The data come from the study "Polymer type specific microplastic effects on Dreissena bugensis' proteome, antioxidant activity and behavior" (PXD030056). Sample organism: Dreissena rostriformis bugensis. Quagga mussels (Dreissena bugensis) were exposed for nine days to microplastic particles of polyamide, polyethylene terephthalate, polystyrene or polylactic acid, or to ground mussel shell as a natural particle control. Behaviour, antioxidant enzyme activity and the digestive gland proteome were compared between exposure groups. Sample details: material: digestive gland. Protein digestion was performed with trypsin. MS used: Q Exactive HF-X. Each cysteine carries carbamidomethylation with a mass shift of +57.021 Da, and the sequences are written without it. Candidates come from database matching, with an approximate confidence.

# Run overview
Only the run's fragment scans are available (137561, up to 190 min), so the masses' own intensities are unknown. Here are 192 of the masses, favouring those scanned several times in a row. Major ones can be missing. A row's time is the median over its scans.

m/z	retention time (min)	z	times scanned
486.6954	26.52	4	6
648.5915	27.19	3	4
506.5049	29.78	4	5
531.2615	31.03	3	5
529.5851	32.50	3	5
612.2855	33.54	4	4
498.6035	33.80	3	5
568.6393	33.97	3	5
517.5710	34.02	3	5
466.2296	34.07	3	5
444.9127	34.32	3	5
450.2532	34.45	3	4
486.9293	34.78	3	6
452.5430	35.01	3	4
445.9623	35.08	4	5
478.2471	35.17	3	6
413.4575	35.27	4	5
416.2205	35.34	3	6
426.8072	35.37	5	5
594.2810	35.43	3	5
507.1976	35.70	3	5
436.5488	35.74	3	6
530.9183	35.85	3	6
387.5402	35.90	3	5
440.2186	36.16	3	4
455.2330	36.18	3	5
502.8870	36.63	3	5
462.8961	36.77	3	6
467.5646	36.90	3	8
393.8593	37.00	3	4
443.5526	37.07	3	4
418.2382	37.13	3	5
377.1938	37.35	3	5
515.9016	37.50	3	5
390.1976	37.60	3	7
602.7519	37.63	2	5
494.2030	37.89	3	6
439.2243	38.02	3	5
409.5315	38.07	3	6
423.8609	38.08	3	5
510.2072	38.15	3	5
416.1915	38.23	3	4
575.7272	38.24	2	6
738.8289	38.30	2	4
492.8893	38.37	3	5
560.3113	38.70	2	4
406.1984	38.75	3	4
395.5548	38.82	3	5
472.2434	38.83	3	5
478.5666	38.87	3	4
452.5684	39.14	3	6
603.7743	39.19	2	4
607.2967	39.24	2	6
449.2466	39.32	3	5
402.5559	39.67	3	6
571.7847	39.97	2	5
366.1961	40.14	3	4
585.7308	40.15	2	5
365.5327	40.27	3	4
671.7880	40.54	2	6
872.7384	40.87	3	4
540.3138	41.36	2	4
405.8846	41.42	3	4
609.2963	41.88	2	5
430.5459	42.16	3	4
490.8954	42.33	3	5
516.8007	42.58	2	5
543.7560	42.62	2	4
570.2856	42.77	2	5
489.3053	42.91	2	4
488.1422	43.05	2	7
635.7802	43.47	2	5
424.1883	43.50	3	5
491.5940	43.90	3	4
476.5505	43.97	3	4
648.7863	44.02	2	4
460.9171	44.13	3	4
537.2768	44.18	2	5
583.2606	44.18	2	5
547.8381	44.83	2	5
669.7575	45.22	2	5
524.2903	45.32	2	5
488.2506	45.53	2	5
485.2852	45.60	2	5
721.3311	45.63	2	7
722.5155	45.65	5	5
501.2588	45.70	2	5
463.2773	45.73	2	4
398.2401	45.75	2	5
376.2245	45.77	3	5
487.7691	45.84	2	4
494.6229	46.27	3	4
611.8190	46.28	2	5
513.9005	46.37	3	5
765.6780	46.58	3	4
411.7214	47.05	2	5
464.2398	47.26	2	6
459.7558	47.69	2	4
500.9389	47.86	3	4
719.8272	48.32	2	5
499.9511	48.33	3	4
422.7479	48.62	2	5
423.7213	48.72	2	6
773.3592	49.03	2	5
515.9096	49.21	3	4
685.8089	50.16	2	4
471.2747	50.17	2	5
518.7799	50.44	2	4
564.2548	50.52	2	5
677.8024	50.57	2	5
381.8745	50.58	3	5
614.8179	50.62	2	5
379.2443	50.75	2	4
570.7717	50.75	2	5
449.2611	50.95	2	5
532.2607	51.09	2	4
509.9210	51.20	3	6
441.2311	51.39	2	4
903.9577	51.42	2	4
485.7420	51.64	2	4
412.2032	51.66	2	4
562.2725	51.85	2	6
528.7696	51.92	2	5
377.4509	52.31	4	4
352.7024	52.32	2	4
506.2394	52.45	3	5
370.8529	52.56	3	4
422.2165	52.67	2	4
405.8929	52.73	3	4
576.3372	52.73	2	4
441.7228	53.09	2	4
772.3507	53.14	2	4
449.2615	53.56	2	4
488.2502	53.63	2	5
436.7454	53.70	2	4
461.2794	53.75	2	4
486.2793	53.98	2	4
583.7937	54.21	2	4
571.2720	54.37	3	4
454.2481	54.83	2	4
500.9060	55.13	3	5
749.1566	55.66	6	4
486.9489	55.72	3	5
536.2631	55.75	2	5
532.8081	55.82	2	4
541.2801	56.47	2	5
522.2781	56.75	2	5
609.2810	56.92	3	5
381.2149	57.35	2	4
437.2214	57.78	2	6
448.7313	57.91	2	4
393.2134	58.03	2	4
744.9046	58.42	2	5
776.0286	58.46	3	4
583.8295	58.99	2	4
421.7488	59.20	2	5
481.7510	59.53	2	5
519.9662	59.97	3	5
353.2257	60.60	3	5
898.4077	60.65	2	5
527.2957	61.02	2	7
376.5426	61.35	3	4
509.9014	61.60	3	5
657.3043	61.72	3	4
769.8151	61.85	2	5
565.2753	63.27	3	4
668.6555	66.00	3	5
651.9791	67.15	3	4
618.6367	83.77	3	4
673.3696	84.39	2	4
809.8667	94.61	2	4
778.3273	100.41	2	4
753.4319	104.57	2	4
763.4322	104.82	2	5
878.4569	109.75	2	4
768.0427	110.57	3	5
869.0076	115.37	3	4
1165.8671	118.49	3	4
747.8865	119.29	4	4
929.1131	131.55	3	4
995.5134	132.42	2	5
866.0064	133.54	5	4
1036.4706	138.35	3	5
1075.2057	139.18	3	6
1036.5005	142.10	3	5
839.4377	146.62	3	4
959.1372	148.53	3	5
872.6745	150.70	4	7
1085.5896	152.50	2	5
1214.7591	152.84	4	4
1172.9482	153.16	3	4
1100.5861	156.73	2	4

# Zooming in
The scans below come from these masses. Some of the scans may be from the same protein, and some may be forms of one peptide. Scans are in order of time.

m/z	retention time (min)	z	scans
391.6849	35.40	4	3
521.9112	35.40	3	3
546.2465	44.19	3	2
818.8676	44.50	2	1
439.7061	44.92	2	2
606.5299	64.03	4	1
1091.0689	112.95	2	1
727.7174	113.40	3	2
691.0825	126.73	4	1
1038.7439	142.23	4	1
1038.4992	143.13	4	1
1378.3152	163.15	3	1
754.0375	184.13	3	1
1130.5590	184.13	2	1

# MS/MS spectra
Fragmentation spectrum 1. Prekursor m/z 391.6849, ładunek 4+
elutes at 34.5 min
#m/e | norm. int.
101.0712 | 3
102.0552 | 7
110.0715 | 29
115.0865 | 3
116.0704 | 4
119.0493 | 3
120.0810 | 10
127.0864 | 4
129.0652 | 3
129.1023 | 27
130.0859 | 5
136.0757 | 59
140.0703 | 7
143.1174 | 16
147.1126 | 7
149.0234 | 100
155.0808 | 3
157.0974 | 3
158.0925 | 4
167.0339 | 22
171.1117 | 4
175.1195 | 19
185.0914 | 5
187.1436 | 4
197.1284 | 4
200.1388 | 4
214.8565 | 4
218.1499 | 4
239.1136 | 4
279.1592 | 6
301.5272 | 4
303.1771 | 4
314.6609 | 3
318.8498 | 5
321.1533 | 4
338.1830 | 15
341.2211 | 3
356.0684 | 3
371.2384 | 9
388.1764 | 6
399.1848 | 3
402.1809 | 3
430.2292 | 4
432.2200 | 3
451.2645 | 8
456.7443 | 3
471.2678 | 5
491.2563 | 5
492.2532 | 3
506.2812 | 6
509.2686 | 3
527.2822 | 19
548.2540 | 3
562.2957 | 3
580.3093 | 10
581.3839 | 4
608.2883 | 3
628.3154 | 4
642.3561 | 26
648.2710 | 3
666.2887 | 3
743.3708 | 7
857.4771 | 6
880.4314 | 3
Labelled peaks:
* 175.1195 = y_1
* 338.1830 = y_2
* 451.2645 = y_3
* 580.3093 = y_4
* 743.3708 = y_5
* 880.4314 = y_6
* 158.0925 = y_1-NH3
* 321.1533 = y_2-NH3
* 562.2957 = y_4-H2O
* 608.2883 = y_9-NH3++
* 666.2887 = b_6-H2O
* 402.1809 = b_7-H2O++
* 102.0552 = a_1
* 101.0712 = immonium Q
* 110.0715 = immonium H
* 136.0757 = immonium Y
What it could be:
  ETTHSQHYELYR (prob. 99%)
From: Septin (DPMN_159526, A0A9D4IMX2, Dreissena polymorpha)

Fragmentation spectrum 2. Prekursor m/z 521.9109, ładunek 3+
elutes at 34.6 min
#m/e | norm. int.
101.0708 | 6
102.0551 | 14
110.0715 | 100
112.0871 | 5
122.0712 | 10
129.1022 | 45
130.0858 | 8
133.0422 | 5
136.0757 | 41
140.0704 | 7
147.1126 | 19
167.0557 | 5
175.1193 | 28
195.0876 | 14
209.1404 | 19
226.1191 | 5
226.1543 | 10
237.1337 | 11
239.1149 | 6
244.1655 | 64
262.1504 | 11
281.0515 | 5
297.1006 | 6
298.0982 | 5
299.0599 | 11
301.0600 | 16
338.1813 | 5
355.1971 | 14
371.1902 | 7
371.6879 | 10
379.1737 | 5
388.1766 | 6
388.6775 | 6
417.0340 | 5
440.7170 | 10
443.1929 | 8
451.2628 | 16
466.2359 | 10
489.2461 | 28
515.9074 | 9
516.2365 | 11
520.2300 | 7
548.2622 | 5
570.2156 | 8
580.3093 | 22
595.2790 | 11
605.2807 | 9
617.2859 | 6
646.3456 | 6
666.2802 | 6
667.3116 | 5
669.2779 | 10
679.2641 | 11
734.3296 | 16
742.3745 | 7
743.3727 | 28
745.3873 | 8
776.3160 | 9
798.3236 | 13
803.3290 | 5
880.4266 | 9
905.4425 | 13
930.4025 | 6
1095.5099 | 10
The same neutral mass as scan 1, at another charge and at about the same time. The peaks in common include scan 1's y_1, y_2, y_3, y_4, y_5 and y_6.
Labelled peaks:
* 175.1193 = y_1
* 338.1813 = y_2
* 451.2628 = y_3
* 580.3093 = y_4
* 743.3727 = y_5
* 880.4266 = y_6
* 440.7170 = y_6++
* 1095.5099 = y_8
* 548.2622 = y_8++
* 667.3116 = y_10++
* 666.2802 = b_6-H2O
* 803.3290 = b_7-H2O
* 102.0551 = a_1
* 515.9074 = parent-H2O+++
* 516.2365 = parent-NH3+++
* 101.0708 = immonium Q
* 110.0715 = immonium H
* 112.0871 = immonium R-NH3
* 136.0757 = immonium Y
What it could be:
  ETTHSQHYELYR (prob. 99%)
From: Septin (DPMN_159526, A0A9D4IMX2, Dreissena polymorpha)

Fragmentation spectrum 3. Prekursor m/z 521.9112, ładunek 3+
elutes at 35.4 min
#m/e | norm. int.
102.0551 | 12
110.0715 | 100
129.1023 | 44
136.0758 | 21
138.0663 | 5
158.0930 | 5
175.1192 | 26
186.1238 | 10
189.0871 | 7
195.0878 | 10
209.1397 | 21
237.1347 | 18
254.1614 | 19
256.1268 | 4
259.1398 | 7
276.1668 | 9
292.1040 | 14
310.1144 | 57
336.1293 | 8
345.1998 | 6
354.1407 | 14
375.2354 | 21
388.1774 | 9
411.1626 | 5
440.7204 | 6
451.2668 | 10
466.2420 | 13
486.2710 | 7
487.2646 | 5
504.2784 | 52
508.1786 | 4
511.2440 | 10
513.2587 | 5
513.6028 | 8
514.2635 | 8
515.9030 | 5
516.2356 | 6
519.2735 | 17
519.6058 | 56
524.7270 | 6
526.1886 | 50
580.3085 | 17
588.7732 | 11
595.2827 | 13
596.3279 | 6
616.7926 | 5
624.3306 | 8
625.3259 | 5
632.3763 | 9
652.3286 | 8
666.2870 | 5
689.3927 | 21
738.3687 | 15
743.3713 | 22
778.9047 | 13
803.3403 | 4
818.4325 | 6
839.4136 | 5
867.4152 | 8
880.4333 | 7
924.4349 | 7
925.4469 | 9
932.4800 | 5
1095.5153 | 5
Same precursor as scan 2. Recurring here: that scan's y_1, y_3, y_4, y_5, y_6, y_6++ and y_8.
Labelled peaks:
* 175.1192 = y_1
* 451.2668 = y_3
* 580.3085 = y_4
* 743.3713 = y_5
* 880.4333 = y_6
* 440.7204 = y_6++
* 1095.5153 = y_8
* 616.7926 = y_9++
* 158.0930 = y_1-NH3
* 666.2870 = b_6-H2O
* 803.3403 = b_7-H2O
* 102.0551 = a_1
* 515.9030 = parent-H2O+++
* 516.2356 = parent-NH3+++
* 110.0715 = immonium H
* 136.0758 = immonium Y
What it could be:
  ETTHSQHYELYR (prob. 99%)
From: Septin (DPMN_159526, A0A9D4IMX2, Dreissena polymorpha)
Probable second peptide in the scan: SEHGDPRPCLNEGKEVTR (4+), giving y_2 276.1668, b_3 354.1407, y_3 375.2354, b_4 411.1626, y_4 504.2784, b_5 526.1886, y_5 632.3763, y_6 689.3927, y_7 818.4325, y_8 932.4800

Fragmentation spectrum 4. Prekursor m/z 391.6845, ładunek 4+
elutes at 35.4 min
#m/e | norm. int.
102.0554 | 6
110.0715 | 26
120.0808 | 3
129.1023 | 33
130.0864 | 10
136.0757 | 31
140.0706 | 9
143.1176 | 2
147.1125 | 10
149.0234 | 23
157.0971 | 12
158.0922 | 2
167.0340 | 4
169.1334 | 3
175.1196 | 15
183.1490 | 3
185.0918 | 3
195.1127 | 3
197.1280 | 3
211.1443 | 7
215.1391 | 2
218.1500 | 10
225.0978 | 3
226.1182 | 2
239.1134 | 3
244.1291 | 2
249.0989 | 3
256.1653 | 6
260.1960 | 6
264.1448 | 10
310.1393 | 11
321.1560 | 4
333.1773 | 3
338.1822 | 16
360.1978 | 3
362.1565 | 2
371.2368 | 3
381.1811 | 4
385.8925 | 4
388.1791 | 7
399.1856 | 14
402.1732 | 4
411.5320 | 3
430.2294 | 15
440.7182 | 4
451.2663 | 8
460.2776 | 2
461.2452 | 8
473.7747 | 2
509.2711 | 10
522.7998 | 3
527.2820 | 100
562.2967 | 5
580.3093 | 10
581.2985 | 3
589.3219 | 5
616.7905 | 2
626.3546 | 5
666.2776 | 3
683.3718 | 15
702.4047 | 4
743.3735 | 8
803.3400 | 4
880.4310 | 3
Same precursor as scan 1. Shared peaks include that scan's y_1, y_2, y_3, y_4, y_5 and y_6.
Labelled peaks:
* 175.1196 = y_1
* 338.1822 = y_2
* 451.2663 = y_3
* 580.3093 = y_4
* 743.3735 = y_5
* 880.4310 = y_6
* 440.7182 = y_6++
* 616.7905 = y_9++
* 411.5320 = y_9+++
* 158.0922 = y_1-NH3
* 321.1560 = y_2-NH3
* 562.2967 = y_4-H2O
* 666.2776 = b_6-H2O
* 803.3400 = b_7-H2O
* 402.1732 = b_7-H2O++
* 102.0554 = a_1
* 110.0715 = immonium H
* 136.0757 = immonium Y
What it could be:
  ETTHSQHYELYR (prob. 99%)
From: Septin (DPMN_159526, A0A9D4IMX2, Dreissena polymorpha)

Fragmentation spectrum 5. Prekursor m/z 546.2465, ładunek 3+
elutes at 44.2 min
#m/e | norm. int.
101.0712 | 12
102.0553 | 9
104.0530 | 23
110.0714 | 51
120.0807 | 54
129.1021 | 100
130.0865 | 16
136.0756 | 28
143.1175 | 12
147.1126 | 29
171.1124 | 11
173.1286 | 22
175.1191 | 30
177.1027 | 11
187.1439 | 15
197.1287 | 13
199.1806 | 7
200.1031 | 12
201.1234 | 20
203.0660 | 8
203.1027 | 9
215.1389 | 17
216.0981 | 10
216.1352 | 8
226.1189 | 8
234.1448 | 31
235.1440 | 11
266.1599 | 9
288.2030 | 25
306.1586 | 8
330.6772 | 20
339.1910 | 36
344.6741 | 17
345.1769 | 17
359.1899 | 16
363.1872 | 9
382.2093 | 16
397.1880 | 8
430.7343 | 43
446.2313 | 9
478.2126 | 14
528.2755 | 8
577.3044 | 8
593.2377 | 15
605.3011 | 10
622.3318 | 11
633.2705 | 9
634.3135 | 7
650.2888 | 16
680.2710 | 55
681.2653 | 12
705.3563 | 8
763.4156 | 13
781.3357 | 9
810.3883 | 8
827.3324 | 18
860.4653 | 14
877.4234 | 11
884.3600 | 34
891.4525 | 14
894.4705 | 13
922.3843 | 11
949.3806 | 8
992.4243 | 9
Labelled peaks:
* 147.1126 = y_1
* 234.1448 = y_2
* 363.1872 = y_3
* 478.2126 = y_4
* 593.2377 = y_5
* 680.2710 = y_6
* 827.3324 = y_7
* 884.3600 = y_8
* 266.1599 = b_2
* 622.3318 = b_5
* 810.3883 = b_7
* 129.1021 = y_1-H2O
* 130.0865 = y_1-NH3
* 216.1352 = y_2-H2O
* 345.1769 = y_3-H2O
* 605.3011 = b_5-NH3
* 397.1880 = b_7-NH3++
* 102.0553 = immonium E
* 104.0530 = immonium M
* 110.0714 = immonium H
* 120.0807 = immonium F
What it could be:
  HKLENMGFSDDESK (prob. 99%)
From: Septin (DPMN_159526, A0A9D4IMX2, Dreissena polymorpha)

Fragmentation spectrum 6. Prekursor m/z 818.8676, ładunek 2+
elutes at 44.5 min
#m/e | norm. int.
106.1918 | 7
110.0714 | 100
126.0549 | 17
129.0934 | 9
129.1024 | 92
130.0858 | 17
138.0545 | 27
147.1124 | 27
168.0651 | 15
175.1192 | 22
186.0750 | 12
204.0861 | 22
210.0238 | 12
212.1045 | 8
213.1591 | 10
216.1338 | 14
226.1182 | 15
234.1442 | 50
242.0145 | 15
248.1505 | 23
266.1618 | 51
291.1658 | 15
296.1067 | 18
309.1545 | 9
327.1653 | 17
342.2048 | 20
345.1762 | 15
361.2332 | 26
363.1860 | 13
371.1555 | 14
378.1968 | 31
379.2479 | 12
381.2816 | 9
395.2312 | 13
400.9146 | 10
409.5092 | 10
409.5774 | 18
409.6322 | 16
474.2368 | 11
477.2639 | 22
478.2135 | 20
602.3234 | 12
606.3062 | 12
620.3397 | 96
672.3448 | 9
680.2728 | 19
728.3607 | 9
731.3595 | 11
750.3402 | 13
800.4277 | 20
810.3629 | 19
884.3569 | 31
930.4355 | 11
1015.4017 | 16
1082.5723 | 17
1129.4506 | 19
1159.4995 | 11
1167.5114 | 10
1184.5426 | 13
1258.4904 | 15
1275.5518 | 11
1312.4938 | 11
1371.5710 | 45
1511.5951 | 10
Same neutral mass as scan 5, at another charge and at about the same time. Recurring here: scan 5's b_2, y_1, y_2, y_3, y_4, y_6 and y_8.
Labelled peaks:
* 147.1124 = y_1
* 234.1442 = y_2
* 363.1860 = y_3
* 478.2135 = y_4
* 680.2728 = y_6
* 884.3569 = y_8
* 1015.4017 = y_9
* 1129.4506 = y_10
* 1258.4904 = y_11
* 1371.5710 = y_12
* 750.3402 = y_13++
* 266.1618 = b_2
* 379.2479 = b_3
* 129.1024 = y_1-H2O
* 130.0858 = y_1-NH3
* 216.1338 = y_2-H2O
* 345.1762 = y_3-H2O
* 248.1505 = b_2-H2O
* 361.2332 = b_3-H2O
* 810.3629 = parent-NH3++
* 110.0714 = immonium H
What it could be:
  HKLENMGFSDDESK (prob. 99%)
From: Septin (DPMN_159526, A0A9D4IMX2, Dreissena polymorpha)

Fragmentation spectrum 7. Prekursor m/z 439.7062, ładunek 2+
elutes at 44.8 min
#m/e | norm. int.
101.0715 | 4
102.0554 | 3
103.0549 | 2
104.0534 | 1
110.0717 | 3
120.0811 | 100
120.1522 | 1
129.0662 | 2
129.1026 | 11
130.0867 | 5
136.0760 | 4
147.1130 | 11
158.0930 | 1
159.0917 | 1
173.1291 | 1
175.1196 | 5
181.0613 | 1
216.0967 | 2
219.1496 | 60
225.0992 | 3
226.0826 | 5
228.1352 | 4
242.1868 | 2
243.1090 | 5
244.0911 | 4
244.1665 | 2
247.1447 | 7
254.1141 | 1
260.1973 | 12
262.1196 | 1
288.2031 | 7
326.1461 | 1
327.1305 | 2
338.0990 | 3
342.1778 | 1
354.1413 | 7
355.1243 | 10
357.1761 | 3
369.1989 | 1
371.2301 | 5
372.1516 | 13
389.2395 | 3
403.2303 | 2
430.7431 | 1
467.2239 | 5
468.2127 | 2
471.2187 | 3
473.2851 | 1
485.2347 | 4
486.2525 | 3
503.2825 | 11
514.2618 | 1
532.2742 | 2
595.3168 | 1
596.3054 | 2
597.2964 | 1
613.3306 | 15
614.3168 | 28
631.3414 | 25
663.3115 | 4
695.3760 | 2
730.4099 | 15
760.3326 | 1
Labelled peaks:
* 175.1196 = y_1
* 288.2031 = y_2
* 403.2303 = y_3
* 532.2742 = y_4
* 663.3115 = y_5
* 216.0967 = b_2
* 158.0930 = y_1-NH3
* 514.2618 = y_4-H2O
* 760.3326 = y_6-NH3
* 102.0554 = immonium E
* 104.0534 = immonium M
What it could be:
  TNMEDLR (prob. 90%)
From: Septin (DPMN_159526, A0A9D4IMX2, Dreissena polymorpha)

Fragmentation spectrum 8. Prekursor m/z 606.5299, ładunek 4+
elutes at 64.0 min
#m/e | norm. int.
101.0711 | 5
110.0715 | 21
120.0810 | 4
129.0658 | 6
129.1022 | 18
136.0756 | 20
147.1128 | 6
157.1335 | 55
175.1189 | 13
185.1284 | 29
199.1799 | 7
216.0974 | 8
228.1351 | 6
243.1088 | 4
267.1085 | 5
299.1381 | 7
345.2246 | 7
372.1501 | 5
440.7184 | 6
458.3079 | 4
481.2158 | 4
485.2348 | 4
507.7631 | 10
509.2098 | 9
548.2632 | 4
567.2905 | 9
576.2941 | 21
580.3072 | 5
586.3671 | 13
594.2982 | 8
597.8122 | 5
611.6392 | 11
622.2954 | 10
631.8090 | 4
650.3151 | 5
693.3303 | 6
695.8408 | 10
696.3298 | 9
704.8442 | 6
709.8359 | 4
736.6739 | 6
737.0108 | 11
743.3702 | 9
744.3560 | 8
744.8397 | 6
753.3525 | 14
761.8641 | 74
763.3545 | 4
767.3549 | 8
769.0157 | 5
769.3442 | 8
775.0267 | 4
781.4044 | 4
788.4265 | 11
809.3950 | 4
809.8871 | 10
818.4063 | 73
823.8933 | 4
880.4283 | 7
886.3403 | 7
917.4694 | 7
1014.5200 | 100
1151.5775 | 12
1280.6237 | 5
Against scan 3, this peptide measures about 859.38 Da heavier. The peaks in common include that scan's y_1, y_4, y_5, y_6 and y_6++.
Labelled peaks:
* 175.1189 = y_1
* 580.3072 = y_4
* 743.3702 = y_5
* 880.4283 = y_6
* 440.7184 = y_6++
* 548.2632 = y_8++
* 611.6392 = y_14+++
* 736.6739 = y_17+++
* 216.0974 = b_2
* 101.0711 = immonium Q
* 110.0715 = immonium H
* 136.0756 = immonium Y
* 737.0108 = y_17+++ isotope
What it could be:
  TNMEDLRETTHSQHYELYR (prob. 90%)
From: Septin (DPMN_159526, A0A9D4IMX2, Dreissena polymorpha)

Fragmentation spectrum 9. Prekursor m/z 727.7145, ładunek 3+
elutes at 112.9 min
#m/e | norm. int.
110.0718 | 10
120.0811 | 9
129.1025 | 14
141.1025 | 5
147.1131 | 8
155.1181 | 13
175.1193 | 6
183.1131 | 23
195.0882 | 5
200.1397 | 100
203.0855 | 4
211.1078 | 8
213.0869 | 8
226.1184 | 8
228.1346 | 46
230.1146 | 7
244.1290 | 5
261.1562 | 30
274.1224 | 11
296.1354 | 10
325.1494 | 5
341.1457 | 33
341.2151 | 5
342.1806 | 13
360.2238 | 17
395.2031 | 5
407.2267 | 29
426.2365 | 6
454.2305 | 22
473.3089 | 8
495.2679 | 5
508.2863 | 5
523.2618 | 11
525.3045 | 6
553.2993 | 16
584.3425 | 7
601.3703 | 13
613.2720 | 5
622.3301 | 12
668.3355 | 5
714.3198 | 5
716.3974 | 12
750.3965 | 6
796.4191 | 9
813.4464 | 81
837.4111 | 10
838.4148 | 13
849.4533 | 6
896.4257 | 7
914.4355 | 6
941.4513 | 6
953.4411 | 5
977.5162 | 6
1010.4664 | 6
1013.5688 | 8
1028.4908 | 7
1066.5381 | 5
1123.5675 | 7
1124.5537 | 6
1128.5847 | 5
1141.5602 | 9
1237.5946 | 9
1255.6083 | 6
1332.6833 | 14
Labelled peaks:
* 147.1131 = y_1
* 261.1562 = y_2
* 360.2238 = y_3
* 473.3089 = y_4
* 601.3703 = y_5
* 716.3974 = y_6
* 813.4464 = y_7
* 407.2267 = y_7++
* 1013.5688 = y_9
* 1128.5847 = y_10
* 1332.6833 = y_12
* 977.5162 = y_18++
* 228.1346 = b_2
* 342.1806 = b_3
* 750.3965 = b_7
* 849.4533 = b_8
* 1255.6083 = b_12
* 129.1025 = y_1-H2O
* 244.1290 = y_2-NH3
* 584.3425 = y_5-NH3
* 796.4191 = y_7-NH3
* 211.1078 = b_2-NH3
* 325.1494 = b_3-NH3
* 1237.5946 = b_12-H2O
* 200.1397 = a_2
* 195.0882 = int. GH
* 213.0869 = int. PD
* 296.1354 = int. TGH
* 341.1457 = int. PDQ
* 395.2031 = int. TGHV
* 454.2305 = int. LPDQ
* 553.2993 = int. PDQLV
* 110.0718 = immonium H
* 120.0811 = immonium F
What it could be:
  NLNLTGHVGFDSLPDQLVNK (prob. 99%)
From: Septin (DPMN_159526, A0A9D4IMX2, Dreissena polymorpha)

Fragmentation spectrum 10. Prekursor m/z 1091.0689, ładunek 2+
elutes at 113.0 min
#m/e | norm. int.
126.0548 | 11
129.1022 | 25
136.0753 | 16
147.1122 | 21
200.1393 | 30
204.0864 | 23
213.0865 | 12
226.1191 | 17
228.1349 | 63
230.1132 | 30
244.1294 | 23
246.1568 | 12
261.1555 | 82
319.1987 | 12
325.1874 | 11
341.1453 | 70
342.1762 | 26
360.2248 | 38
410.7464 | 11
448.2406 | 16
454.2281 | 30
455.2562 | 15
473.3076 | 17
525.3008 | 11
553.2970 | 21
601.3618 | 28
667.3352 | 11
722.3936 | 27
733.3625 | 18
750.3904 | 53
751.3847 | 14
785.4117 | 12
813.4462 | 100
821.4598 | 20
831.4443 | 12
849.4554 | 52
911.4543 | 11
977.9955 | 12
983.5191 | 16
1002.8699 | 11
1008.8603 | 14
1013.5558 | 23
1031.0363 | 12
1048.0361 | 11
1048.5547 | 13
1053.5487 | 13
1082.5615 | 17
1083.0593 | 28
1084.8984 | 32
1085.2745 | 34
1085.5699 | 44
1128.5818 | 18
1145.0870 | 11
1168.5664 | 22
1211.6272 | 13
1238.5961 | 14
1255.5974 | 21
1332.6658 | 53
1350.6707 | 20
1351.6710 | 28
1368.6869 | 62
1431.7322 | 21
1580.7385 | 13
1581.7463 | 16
Same neutral mass as scan 9, at another charge and at about the same time. Recurring here: that scan's y_2, y_3, y_4, y_5, y_7, y_9, y_10 and y_12.
Labelled peaks:
* 147.1122 = y_1
* 261.1555 = y_2
* 360.2248 = y_3
* 473.3076 = y_4
* 601.3618 = y_5
* 813.4462 = y_7
* 1013.5558 = y_9
* 1128.5818 = y_10
* 1332.6658 = y_12
* 1431.7322 = y_13
* 228.1349 = b_2
* 342.1762 = b_3
* 455.2562 = b_4
* 750.3904 = b_7
* 849.4554 = b_8
* 1053.5487 = b_10
* 1168.5664 = b_11
* 1255.5974 = b_12
* 1368.6869 = b_13
* 733.3625 = b_14++
* 911.4543 = b_17++
* 129.1022 = y_1-H2O
* 244.1294 = y_2-NH3
* 831.4443 = b_8-H2O
* 1238.5961 = b_12-NH3
* 1350.6707 = b_13-H2O
* 1351.6710 = b_13-NH3
* 200.1393 = a_2
* 722.3936 = a_7
* 821.4598 = a_8
* 1082.5615 = parent-NH3++
* 213.0865 = int. PD
* 341.1453 = int. PDQ
* 454.2281 = int. LPDQ
* 553.2970 = int. PDQLV
* 667.3352 = int. PDQLVN
* 1083.0593 = parent-NH3++ isotope
What it could be:
  NLNLTGHVGFDSLPDQLVNK (prob. 99%)
From: Septin (DPMN_159526, A0A9D4IMX2, Dreissena polymorpha)

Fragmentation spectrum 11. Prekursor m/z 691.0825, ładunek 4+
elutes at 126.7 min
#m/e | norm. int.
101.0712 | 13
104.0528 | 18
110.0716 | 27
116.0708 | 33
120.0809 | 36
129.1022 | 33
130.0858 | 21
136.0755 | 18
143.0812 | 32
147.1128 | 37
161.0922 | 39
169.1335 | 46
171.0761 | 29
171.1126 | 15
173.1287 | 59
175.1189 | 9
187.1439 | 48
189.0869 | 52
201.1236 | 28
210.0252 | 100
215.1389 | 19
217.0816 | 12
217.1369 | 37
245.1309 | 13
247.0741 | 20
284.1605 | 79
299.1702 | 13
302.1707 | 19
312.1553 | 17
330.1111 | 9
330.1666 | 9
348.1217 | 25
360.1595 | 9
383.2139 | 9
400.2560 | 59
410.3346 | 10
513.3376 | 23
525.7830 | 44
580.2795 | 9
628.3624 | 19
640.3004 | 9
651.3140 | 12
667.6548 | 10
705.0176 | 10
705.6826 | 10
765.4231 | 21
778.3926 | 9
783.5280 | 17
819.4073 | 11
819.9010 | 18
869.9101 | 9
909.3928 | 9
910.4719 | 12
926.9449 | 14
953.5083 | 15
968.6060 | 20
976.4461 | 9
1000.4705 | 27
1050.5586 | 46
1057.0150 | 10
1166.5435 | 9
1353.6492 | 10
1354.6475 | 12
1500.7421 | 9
Labelled peaks:
* 147.1128 = y_1
* 400.2560 = y_4
* 513.3376 = y_5
* 628.3624 = y_6
* 765.4231 = y_7
* 383.2139 = y_7++
* 953.5083 = y_9
* 1050.5586 = y_10
* 525.7830 = y_10++
* 1353.6492 = y_13
* 1500.7421 = y_14
* 819.4073 = y_15++
* 869.9101 = y_16++
* 580.2795 = y_16+++
* 926.9449 = y_17++
* 1000.4705 = y_18++
* 1057.0150 = y_19++
* 705.0176 = y_19+++
* 189.0869 = b_2
* 302.1707 = b_3
* 129.1022 = y_1-H2O
* 130.0858 = y_1-NH3
* 171.0761 = b_2-H2O
* 284.1605 = b_3-H2O
* 161.0922 = a_2
* 187.1439 = int. TL-CO
* 215.1389 = int. TL
* 217.0816 = int. DT
* 217.1369 = int. LM-CO
* 245.1309 = int. LM
* 247.0741 = int. MD
* 312.1553 = int. DTL-H2O
* 330.1111 = int. MDT-H2O
* 330.1666 = int. DTL
* 348.1217 = int. MDT
* 360.1595 = int. LMD
* 651.3140 = int. PSTHDL
* 104.0528 = immonium M
* 110.0716 = immonium H
* 120.0809 = immonium F
* 1354.6475 = y_13 isotope
What it could be:
  STLMDTLFNTHFDSTPSTHDLPGVK (prob. 99%)
From: Septin (DPMN_159526, A0A9D4IMX2, Dreissena polymorpha)

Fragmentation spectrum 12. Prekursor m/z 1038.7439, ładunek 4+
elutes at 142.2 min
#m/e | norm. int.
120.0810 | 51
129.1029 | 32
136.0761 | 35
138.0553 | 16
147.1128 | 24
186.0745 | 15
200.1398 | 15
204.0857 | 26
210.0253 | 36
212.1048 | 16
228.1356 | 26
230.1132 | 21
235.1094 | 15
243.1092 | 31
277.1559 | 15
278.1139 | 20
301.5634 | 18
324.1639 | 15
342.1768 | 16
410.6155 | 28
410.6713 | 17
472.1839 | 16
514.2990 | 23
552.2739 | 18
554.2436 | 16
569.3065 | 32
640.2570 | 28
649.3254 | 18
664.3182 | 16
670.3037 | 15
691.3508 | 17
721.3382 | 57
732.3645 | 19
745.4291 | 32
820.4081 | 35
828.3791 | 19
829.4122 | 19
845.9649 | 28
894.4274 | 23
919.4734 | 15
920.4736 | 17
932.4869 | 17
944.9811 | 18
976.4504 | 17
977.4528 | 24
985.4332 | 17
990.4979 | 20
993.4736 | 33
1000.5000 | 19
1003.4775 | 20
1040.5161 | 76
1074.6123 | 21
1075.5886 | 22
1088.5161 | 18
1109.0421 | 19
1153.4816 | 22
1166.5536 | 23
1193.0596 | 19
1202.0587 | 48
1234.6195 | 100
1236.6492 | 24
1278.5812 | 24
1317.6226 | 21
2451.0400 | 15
Labelled peaks:
* 147.1128 = y_1
* 664.3182 = y_6
* 721.3382 = y_7
* 820.4081 = y_8
* 919.4734 = y_9
* 990.4979 = y_10
* 1234.6195 = y_12
* 1000.5000 = y_19++
* 243.1092 = b_3
* 342.1768 = b_4
* 569.3065 = b_6
* 732.3645 = b_7
* 993.4736 = b_9
* 129.1029 = y_1-H2O
* 324.1639 = b_4-H2O
* 552.2739 = b_6-NH3
* 976.4504 = b_9-NH3
* 514.2990 = int. PFAVV
* 120.0810 = immonium F
* 136.0761 = immonium Y
* 920.4736 = y_9 isotope
* 977.4528 = b_9-NH3 isotope
What it could be:
  ANGVNIYNFPTDDQTVADTNNVMNGHLPFAVVGSSDEVK as its M+2 isotope (prob. 75%)
  ANGVNIYNFPTDDQTVADTNNVMN[+0.9840]GHLPFAVVGSSDEVK as its M+1 isotope (prob. 10%)
Deamidation and a 13C precursor both add about 1 Da.
From: Septin (DPMN_159526, A0A9D4IMX2, Dreissena polymorpha)

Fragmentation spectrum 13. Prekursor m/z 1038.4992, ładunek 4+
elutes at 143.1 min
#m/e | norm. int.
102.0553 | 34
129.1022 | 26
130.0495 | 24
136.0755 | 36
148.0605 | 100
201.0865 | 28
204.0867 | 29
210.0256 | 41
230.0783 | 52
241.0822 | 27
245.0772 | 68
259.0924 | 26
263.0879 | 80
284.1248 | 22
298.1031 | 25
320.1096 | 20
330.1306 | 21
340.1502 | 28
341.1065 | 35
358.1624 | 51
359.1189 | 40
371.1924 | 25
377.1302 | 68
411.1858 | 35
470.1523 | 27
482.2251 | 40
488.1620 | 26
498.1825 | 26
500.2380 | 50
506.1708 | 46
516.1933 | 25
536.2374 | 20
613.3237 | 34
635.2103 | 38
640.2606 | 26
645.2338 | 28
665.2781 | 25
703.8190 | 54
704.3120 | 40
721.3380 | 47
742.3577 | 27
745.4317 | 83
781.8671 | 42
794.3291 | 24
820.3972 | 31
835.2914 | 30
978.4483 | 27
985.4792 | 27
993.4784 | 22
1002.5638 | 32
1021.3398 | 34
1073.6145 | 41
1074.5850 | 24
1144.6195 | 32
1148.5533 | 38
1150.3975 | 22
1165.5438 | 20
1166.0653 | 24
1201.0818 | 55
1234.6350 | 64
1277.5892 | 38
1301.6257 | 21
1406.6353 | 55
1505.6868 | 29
Labelled peaks:
* 721.3380 = y_7
* 820.3972 = y_8
* 1234.6350 = y_12
* 1165.5438 = y_22++
* 1201.0818 = y_23++
* 993.4784 = b_9
* 129.1022 = y_1-H2O
* 704.3120 = y_7-NH3
* 102.0553 = immonium E
* 136.0755 = immonium Y
What it could be:
  ANGVNIYNFPTDDQTVADTNNVMNGHLPFAVVGSSDEVK as its M+1 isotope (prob. 50%)
  ANGVNIYNFPTDDQTVADTNNVMN[+0.9840]GHLPFAVVGSSDEVK (prob. 5%)
Deamidation and a 13C precursor both add about 1 Da.
From: Septin (DPMN_159526, A0A9D4IMX2, Dreissena polymorpha), if the peptide is right

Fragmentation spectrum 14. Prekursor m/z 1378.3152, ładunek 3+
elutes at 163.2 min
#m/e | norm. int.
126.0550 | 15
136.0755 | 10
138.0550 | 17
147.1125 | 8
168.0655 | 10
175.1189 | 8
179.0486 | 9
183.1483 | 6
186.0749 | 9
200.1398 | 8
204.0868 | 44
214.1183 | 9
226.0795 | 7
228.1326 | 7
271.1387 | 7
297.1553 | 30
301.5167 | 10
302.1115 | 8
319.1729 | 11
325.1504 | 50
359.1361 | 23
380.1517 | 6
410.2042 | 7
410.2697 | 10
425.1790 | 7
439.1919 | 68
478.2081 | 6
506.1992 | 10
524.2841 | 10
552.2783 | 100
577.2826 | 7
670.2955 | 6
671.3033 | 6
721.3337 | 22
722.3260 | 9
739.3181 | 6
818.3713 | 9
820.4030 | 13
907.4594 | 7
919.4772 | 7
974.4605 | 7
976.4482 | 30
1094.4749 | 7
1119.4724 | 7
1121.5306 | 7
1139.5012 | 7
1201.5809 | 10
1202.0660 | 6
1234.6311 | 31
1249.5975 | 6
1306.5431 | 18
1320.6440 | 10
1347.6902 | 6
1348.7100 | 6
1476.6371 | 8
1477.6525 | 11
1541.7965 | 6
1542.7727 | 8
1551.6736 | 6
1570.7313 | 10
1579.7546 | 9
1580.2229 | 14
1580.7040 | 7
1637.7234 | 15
Labelled peaks:
* 147.1125 = y_1
* 577.2826 = y_5
* 721.3337 = y_7
* 820.4030 = y_8
* 919.4772 = y_9
* 1234.6311 = y_12
* 1541.7965 = y_15
* 226.0795 = b_3
* 325.1504 = b_4
* 439.1919 = b_5
* 552.2783 = b_6
* 976.4482 = b_9
* 1570.7313 = y_30-NH3++
* 297.1553 = a_4
* 524.2841 = a_6
* 200.1398 = int. NI-CO
* 214.1183 = int. VN
* 228.1326 = int. NI
* 271.1387 = int. GVN
* 425.1790 = int. YNF
* 136.0755 = immonium Y
What it could be:
  AN[-17.0265]GVNIYNFPTDDQTVADTNNVMNGHLPFAVVGSSDEVK (prob. 35%)
From: Septin (DPMN_159526, A0A9D4IMX2, Dreissena polymorpha), if the peptide is right

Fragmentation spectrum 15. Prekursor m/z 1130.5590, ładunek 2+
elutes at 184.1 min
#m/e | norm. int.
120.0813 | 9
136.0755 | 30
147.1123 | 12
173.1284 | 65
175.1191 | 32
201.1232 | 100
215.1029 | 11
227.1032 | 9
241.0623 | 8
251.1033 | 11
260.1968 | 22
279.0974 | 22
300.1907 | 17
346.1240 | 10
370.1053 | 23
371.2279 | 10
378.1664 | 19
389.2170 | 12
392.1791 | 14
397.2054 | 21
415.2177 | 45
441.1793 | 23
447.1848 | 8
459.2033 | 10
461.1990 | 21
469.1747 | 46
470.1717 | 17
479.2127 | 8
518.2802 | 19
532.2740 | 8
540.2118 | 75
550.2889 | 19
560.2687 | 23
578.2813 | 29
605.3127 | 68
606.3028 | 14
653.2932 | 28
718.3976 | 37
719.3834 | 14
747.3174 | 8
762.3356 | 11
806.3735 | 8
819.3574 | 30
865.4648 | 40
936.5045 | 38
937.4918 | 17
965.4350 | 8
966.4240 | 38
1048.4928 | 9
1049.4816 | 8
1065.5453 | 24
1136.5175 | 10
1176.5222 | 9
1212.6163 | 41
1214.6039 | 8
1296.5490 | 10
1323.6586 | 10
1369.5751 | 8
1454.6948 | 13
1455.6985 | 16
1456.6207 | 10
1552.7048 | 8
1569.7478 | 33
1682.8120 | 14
Labelled peaks:
* 147.1123 = y_1
* 260.1968 = y_2
* 518.2802 = y_4
* 605.3127 = y_5
* 718.3976 = y_6
* 865.4648 = y_7
* 936.5045 = y_8
* 1065.5453 = y_9
* 1212.6163 = y_10
* 1569.7478 = y_13
* 1682.8120 = y_14
* 201.1232 = b_2
* 300.1907 = b_3
* 415.2177 = b_4
* 578.2813 = b_5
* 1048.4928 = b_9
* 371.2279 = y_3-H2O
* 1552.7048 = y_13-NH3
* 397.2054 = b_4-H2O
* 560.2687 = b_5-H2O
* 173.1284 = a_2
* 550.2889 = a_5
* 215.1029 = int. VD
* 251.1033 = int. DY-CO
* 279.0974 = int. DY
* 346.1240 = int. SEE
* 378.1664 = int. VDY
* 392.1791 = int. DYI
* 120.0813 = immonium F
* 136.0755 = immonium Y
What it could be:
  SIVDYIDNQFEAFLSEELK (prob. 99%)
From: Septin (DPMN_159526, A0A9D4IMX2, Dreissena polymorpha)

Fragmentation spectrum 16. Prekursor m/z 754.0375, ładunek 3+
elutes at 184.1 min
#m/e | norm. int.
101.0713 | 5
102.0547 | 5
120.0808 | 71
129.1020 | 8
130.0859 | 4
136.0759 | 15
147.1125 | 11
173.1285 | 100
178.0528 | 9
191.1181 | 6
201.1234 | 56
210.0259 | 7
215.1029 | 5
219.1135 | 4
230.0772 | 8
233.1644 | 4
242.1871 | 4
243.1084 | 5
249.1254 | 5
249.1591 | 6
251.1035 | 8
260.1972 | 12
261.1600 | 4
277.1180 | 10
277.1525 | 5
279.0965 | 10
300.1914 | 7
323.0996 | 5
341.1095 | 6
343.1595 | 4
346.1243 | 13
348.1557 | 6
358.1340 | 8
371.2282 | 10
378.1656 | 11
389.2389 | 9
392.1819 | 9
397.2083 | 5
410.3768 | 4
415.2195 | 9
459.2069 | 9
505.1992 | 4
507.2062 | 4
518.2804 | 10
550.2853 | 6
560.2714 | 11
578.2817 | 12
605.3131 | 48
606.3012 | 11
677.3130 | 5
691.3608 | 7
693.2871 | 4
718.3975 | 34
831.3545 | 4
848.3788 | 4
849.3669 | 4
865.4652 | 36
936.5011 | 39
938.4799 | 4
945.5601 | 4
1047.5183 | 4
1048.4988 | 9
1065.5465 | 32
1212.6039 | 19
The same neutral mass as scan 15, at another charge and at about the same time. The peaks in common include scan 15's y_2, y_4, y_5, y_6, y_7, y_8, y_9 and y_10.
Labelled peaks:
* 147.1125 = y_1
* 260.1972 = y_2
* 389.2389 = y_3
* 518.2804 = y_4
* 605.3131 = y_5
* 718.3975 = y_6
* 865.4652 = y_7
* 936.5011 = y_8
* 1065.5465 = y_9
* 1212.6039 = y_10
* 201.1234 = b_2
* 300.1914 = b_3
* 415.2195 = b_4
* 578.2817 = b_5
* 691.3608 = b_6
* 1048.4988 = b_9
* 129.1020 = y_1-H2O
* 130.0859 = y_1-NH3
* 242.1871 = y_2-H2O
* 371.2282 = y_3-H2O
* 397.2083 = b_4-H2O
* 560.2714 = b_5-H2O
* 173.1285 = a_2
* 550.2853 = a_5
* 191.1181 = int. AF-CO
* 215.1029 = int. VD
* 219.1135 = int. AF
* 230.0772 = int. DN
* 233.1644 = int. FL-CO
* 243.1084 = int. NQ
* 249.1254 = int. FE-CO
* 249.1591 = int. YI-CO
* 251.1035 = int. DY-CO
* 261.1600 = int. FL
* 277.1180 = int. FE
* 277.1525 = int. YI
* 279.0965 = int. DY
* 343.1595 = int. IDN
* 346.1243 = int. SEE
* 348.1557 = int. FEA
* 358.1340 = int. DNQ
* 378.1656 = int. VDY
* 392.1819 = int. DYI
* 459.2069 = int. LSEE
* 507.2062 = int. DYID
* 101.0713 = immonium Q
* 102.0547 = immonium E
* 120.0808 = immonium F
* 136.0759 = immonium Y
What it could be:
  SIVDYIDNQFEAFLSEELK (prob. 99%)
From: Septin (DPMN_159526, A0A9D4IMX2, Dreissena polymorpha)

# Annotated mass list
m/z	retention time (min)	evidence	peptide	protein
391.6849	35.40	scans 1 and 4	ETTHSQHYELYR	Septin (A0A9D4IMX2)
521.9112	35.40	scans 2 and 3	ETTHSQHYELYR	Septin (A0A9D4IMX2)
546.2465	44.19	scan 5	HKLENMGFSDDESK	Septin (A0A9D4IMX2)
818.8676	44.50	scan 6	HKLENMGFSDDESK	Septin (A0A9D4IMX2)
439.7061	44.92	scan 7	TNMEDLR	Septin (A0A9D4IMX2)
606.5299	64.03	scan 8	TNMEDLRETTHSQHYELYR	Septin (A0A9D4IMX2)
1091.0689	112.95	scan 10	NLNLTGHVGFDSLPDQLVNK	Septin (A0A9D4IMX2)
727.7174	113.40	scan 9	NLNLTGHVGFDSLPDQLVNK	Septin (A0A9D4IMX2)
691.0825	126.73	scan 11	STLMDTLFNTHFDSTPSTHDLPGVK	Septin (A0A9D4IMX2)
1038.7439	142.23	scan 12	ANGVNIYNFPTDDQTVADTNNVMNGHLPFAVVGSSDEVK as its M+2 isotope (uncertain)	Septin (A0A9D4IMX2)
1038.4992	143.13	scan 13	ANGVNIYNFPTDDQTVADTNNVMNGHLPFAVVGSSDEVK as its M+1 isotope (only a guess)	Septin (A0A9D4IMX2), if the peptide is right
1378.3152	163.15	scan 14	AN[-17.0265]GVNIYNFPTDDQTVADTNNVMNGHLPFAVVGSSDEVK (only a guess)	Septin (A0A9D4IMX2), if the peptide is right
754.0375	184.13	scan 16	SIVDYIDNQFEAFLSEELK	Septin (A0A9D4IMX2)
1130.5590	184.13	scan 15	SIVDYIDNQFEAFLSEELK	Septin (A0A9D4IMX2)

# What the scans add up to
- Scans 1, 2, 3, 4, 5, 6, 7, 8, 9, 10, 11, 12, 15 and 16: 8 peptides of Septin (DPMN_159526, A0A9D4IMX2, Dreissena polymorpha). These scans cover residues 38-57, 78-102, 139-157, 229-267, 303-321 and 323-336 of its 433 residues. Scans 13 and 14 may belong here too.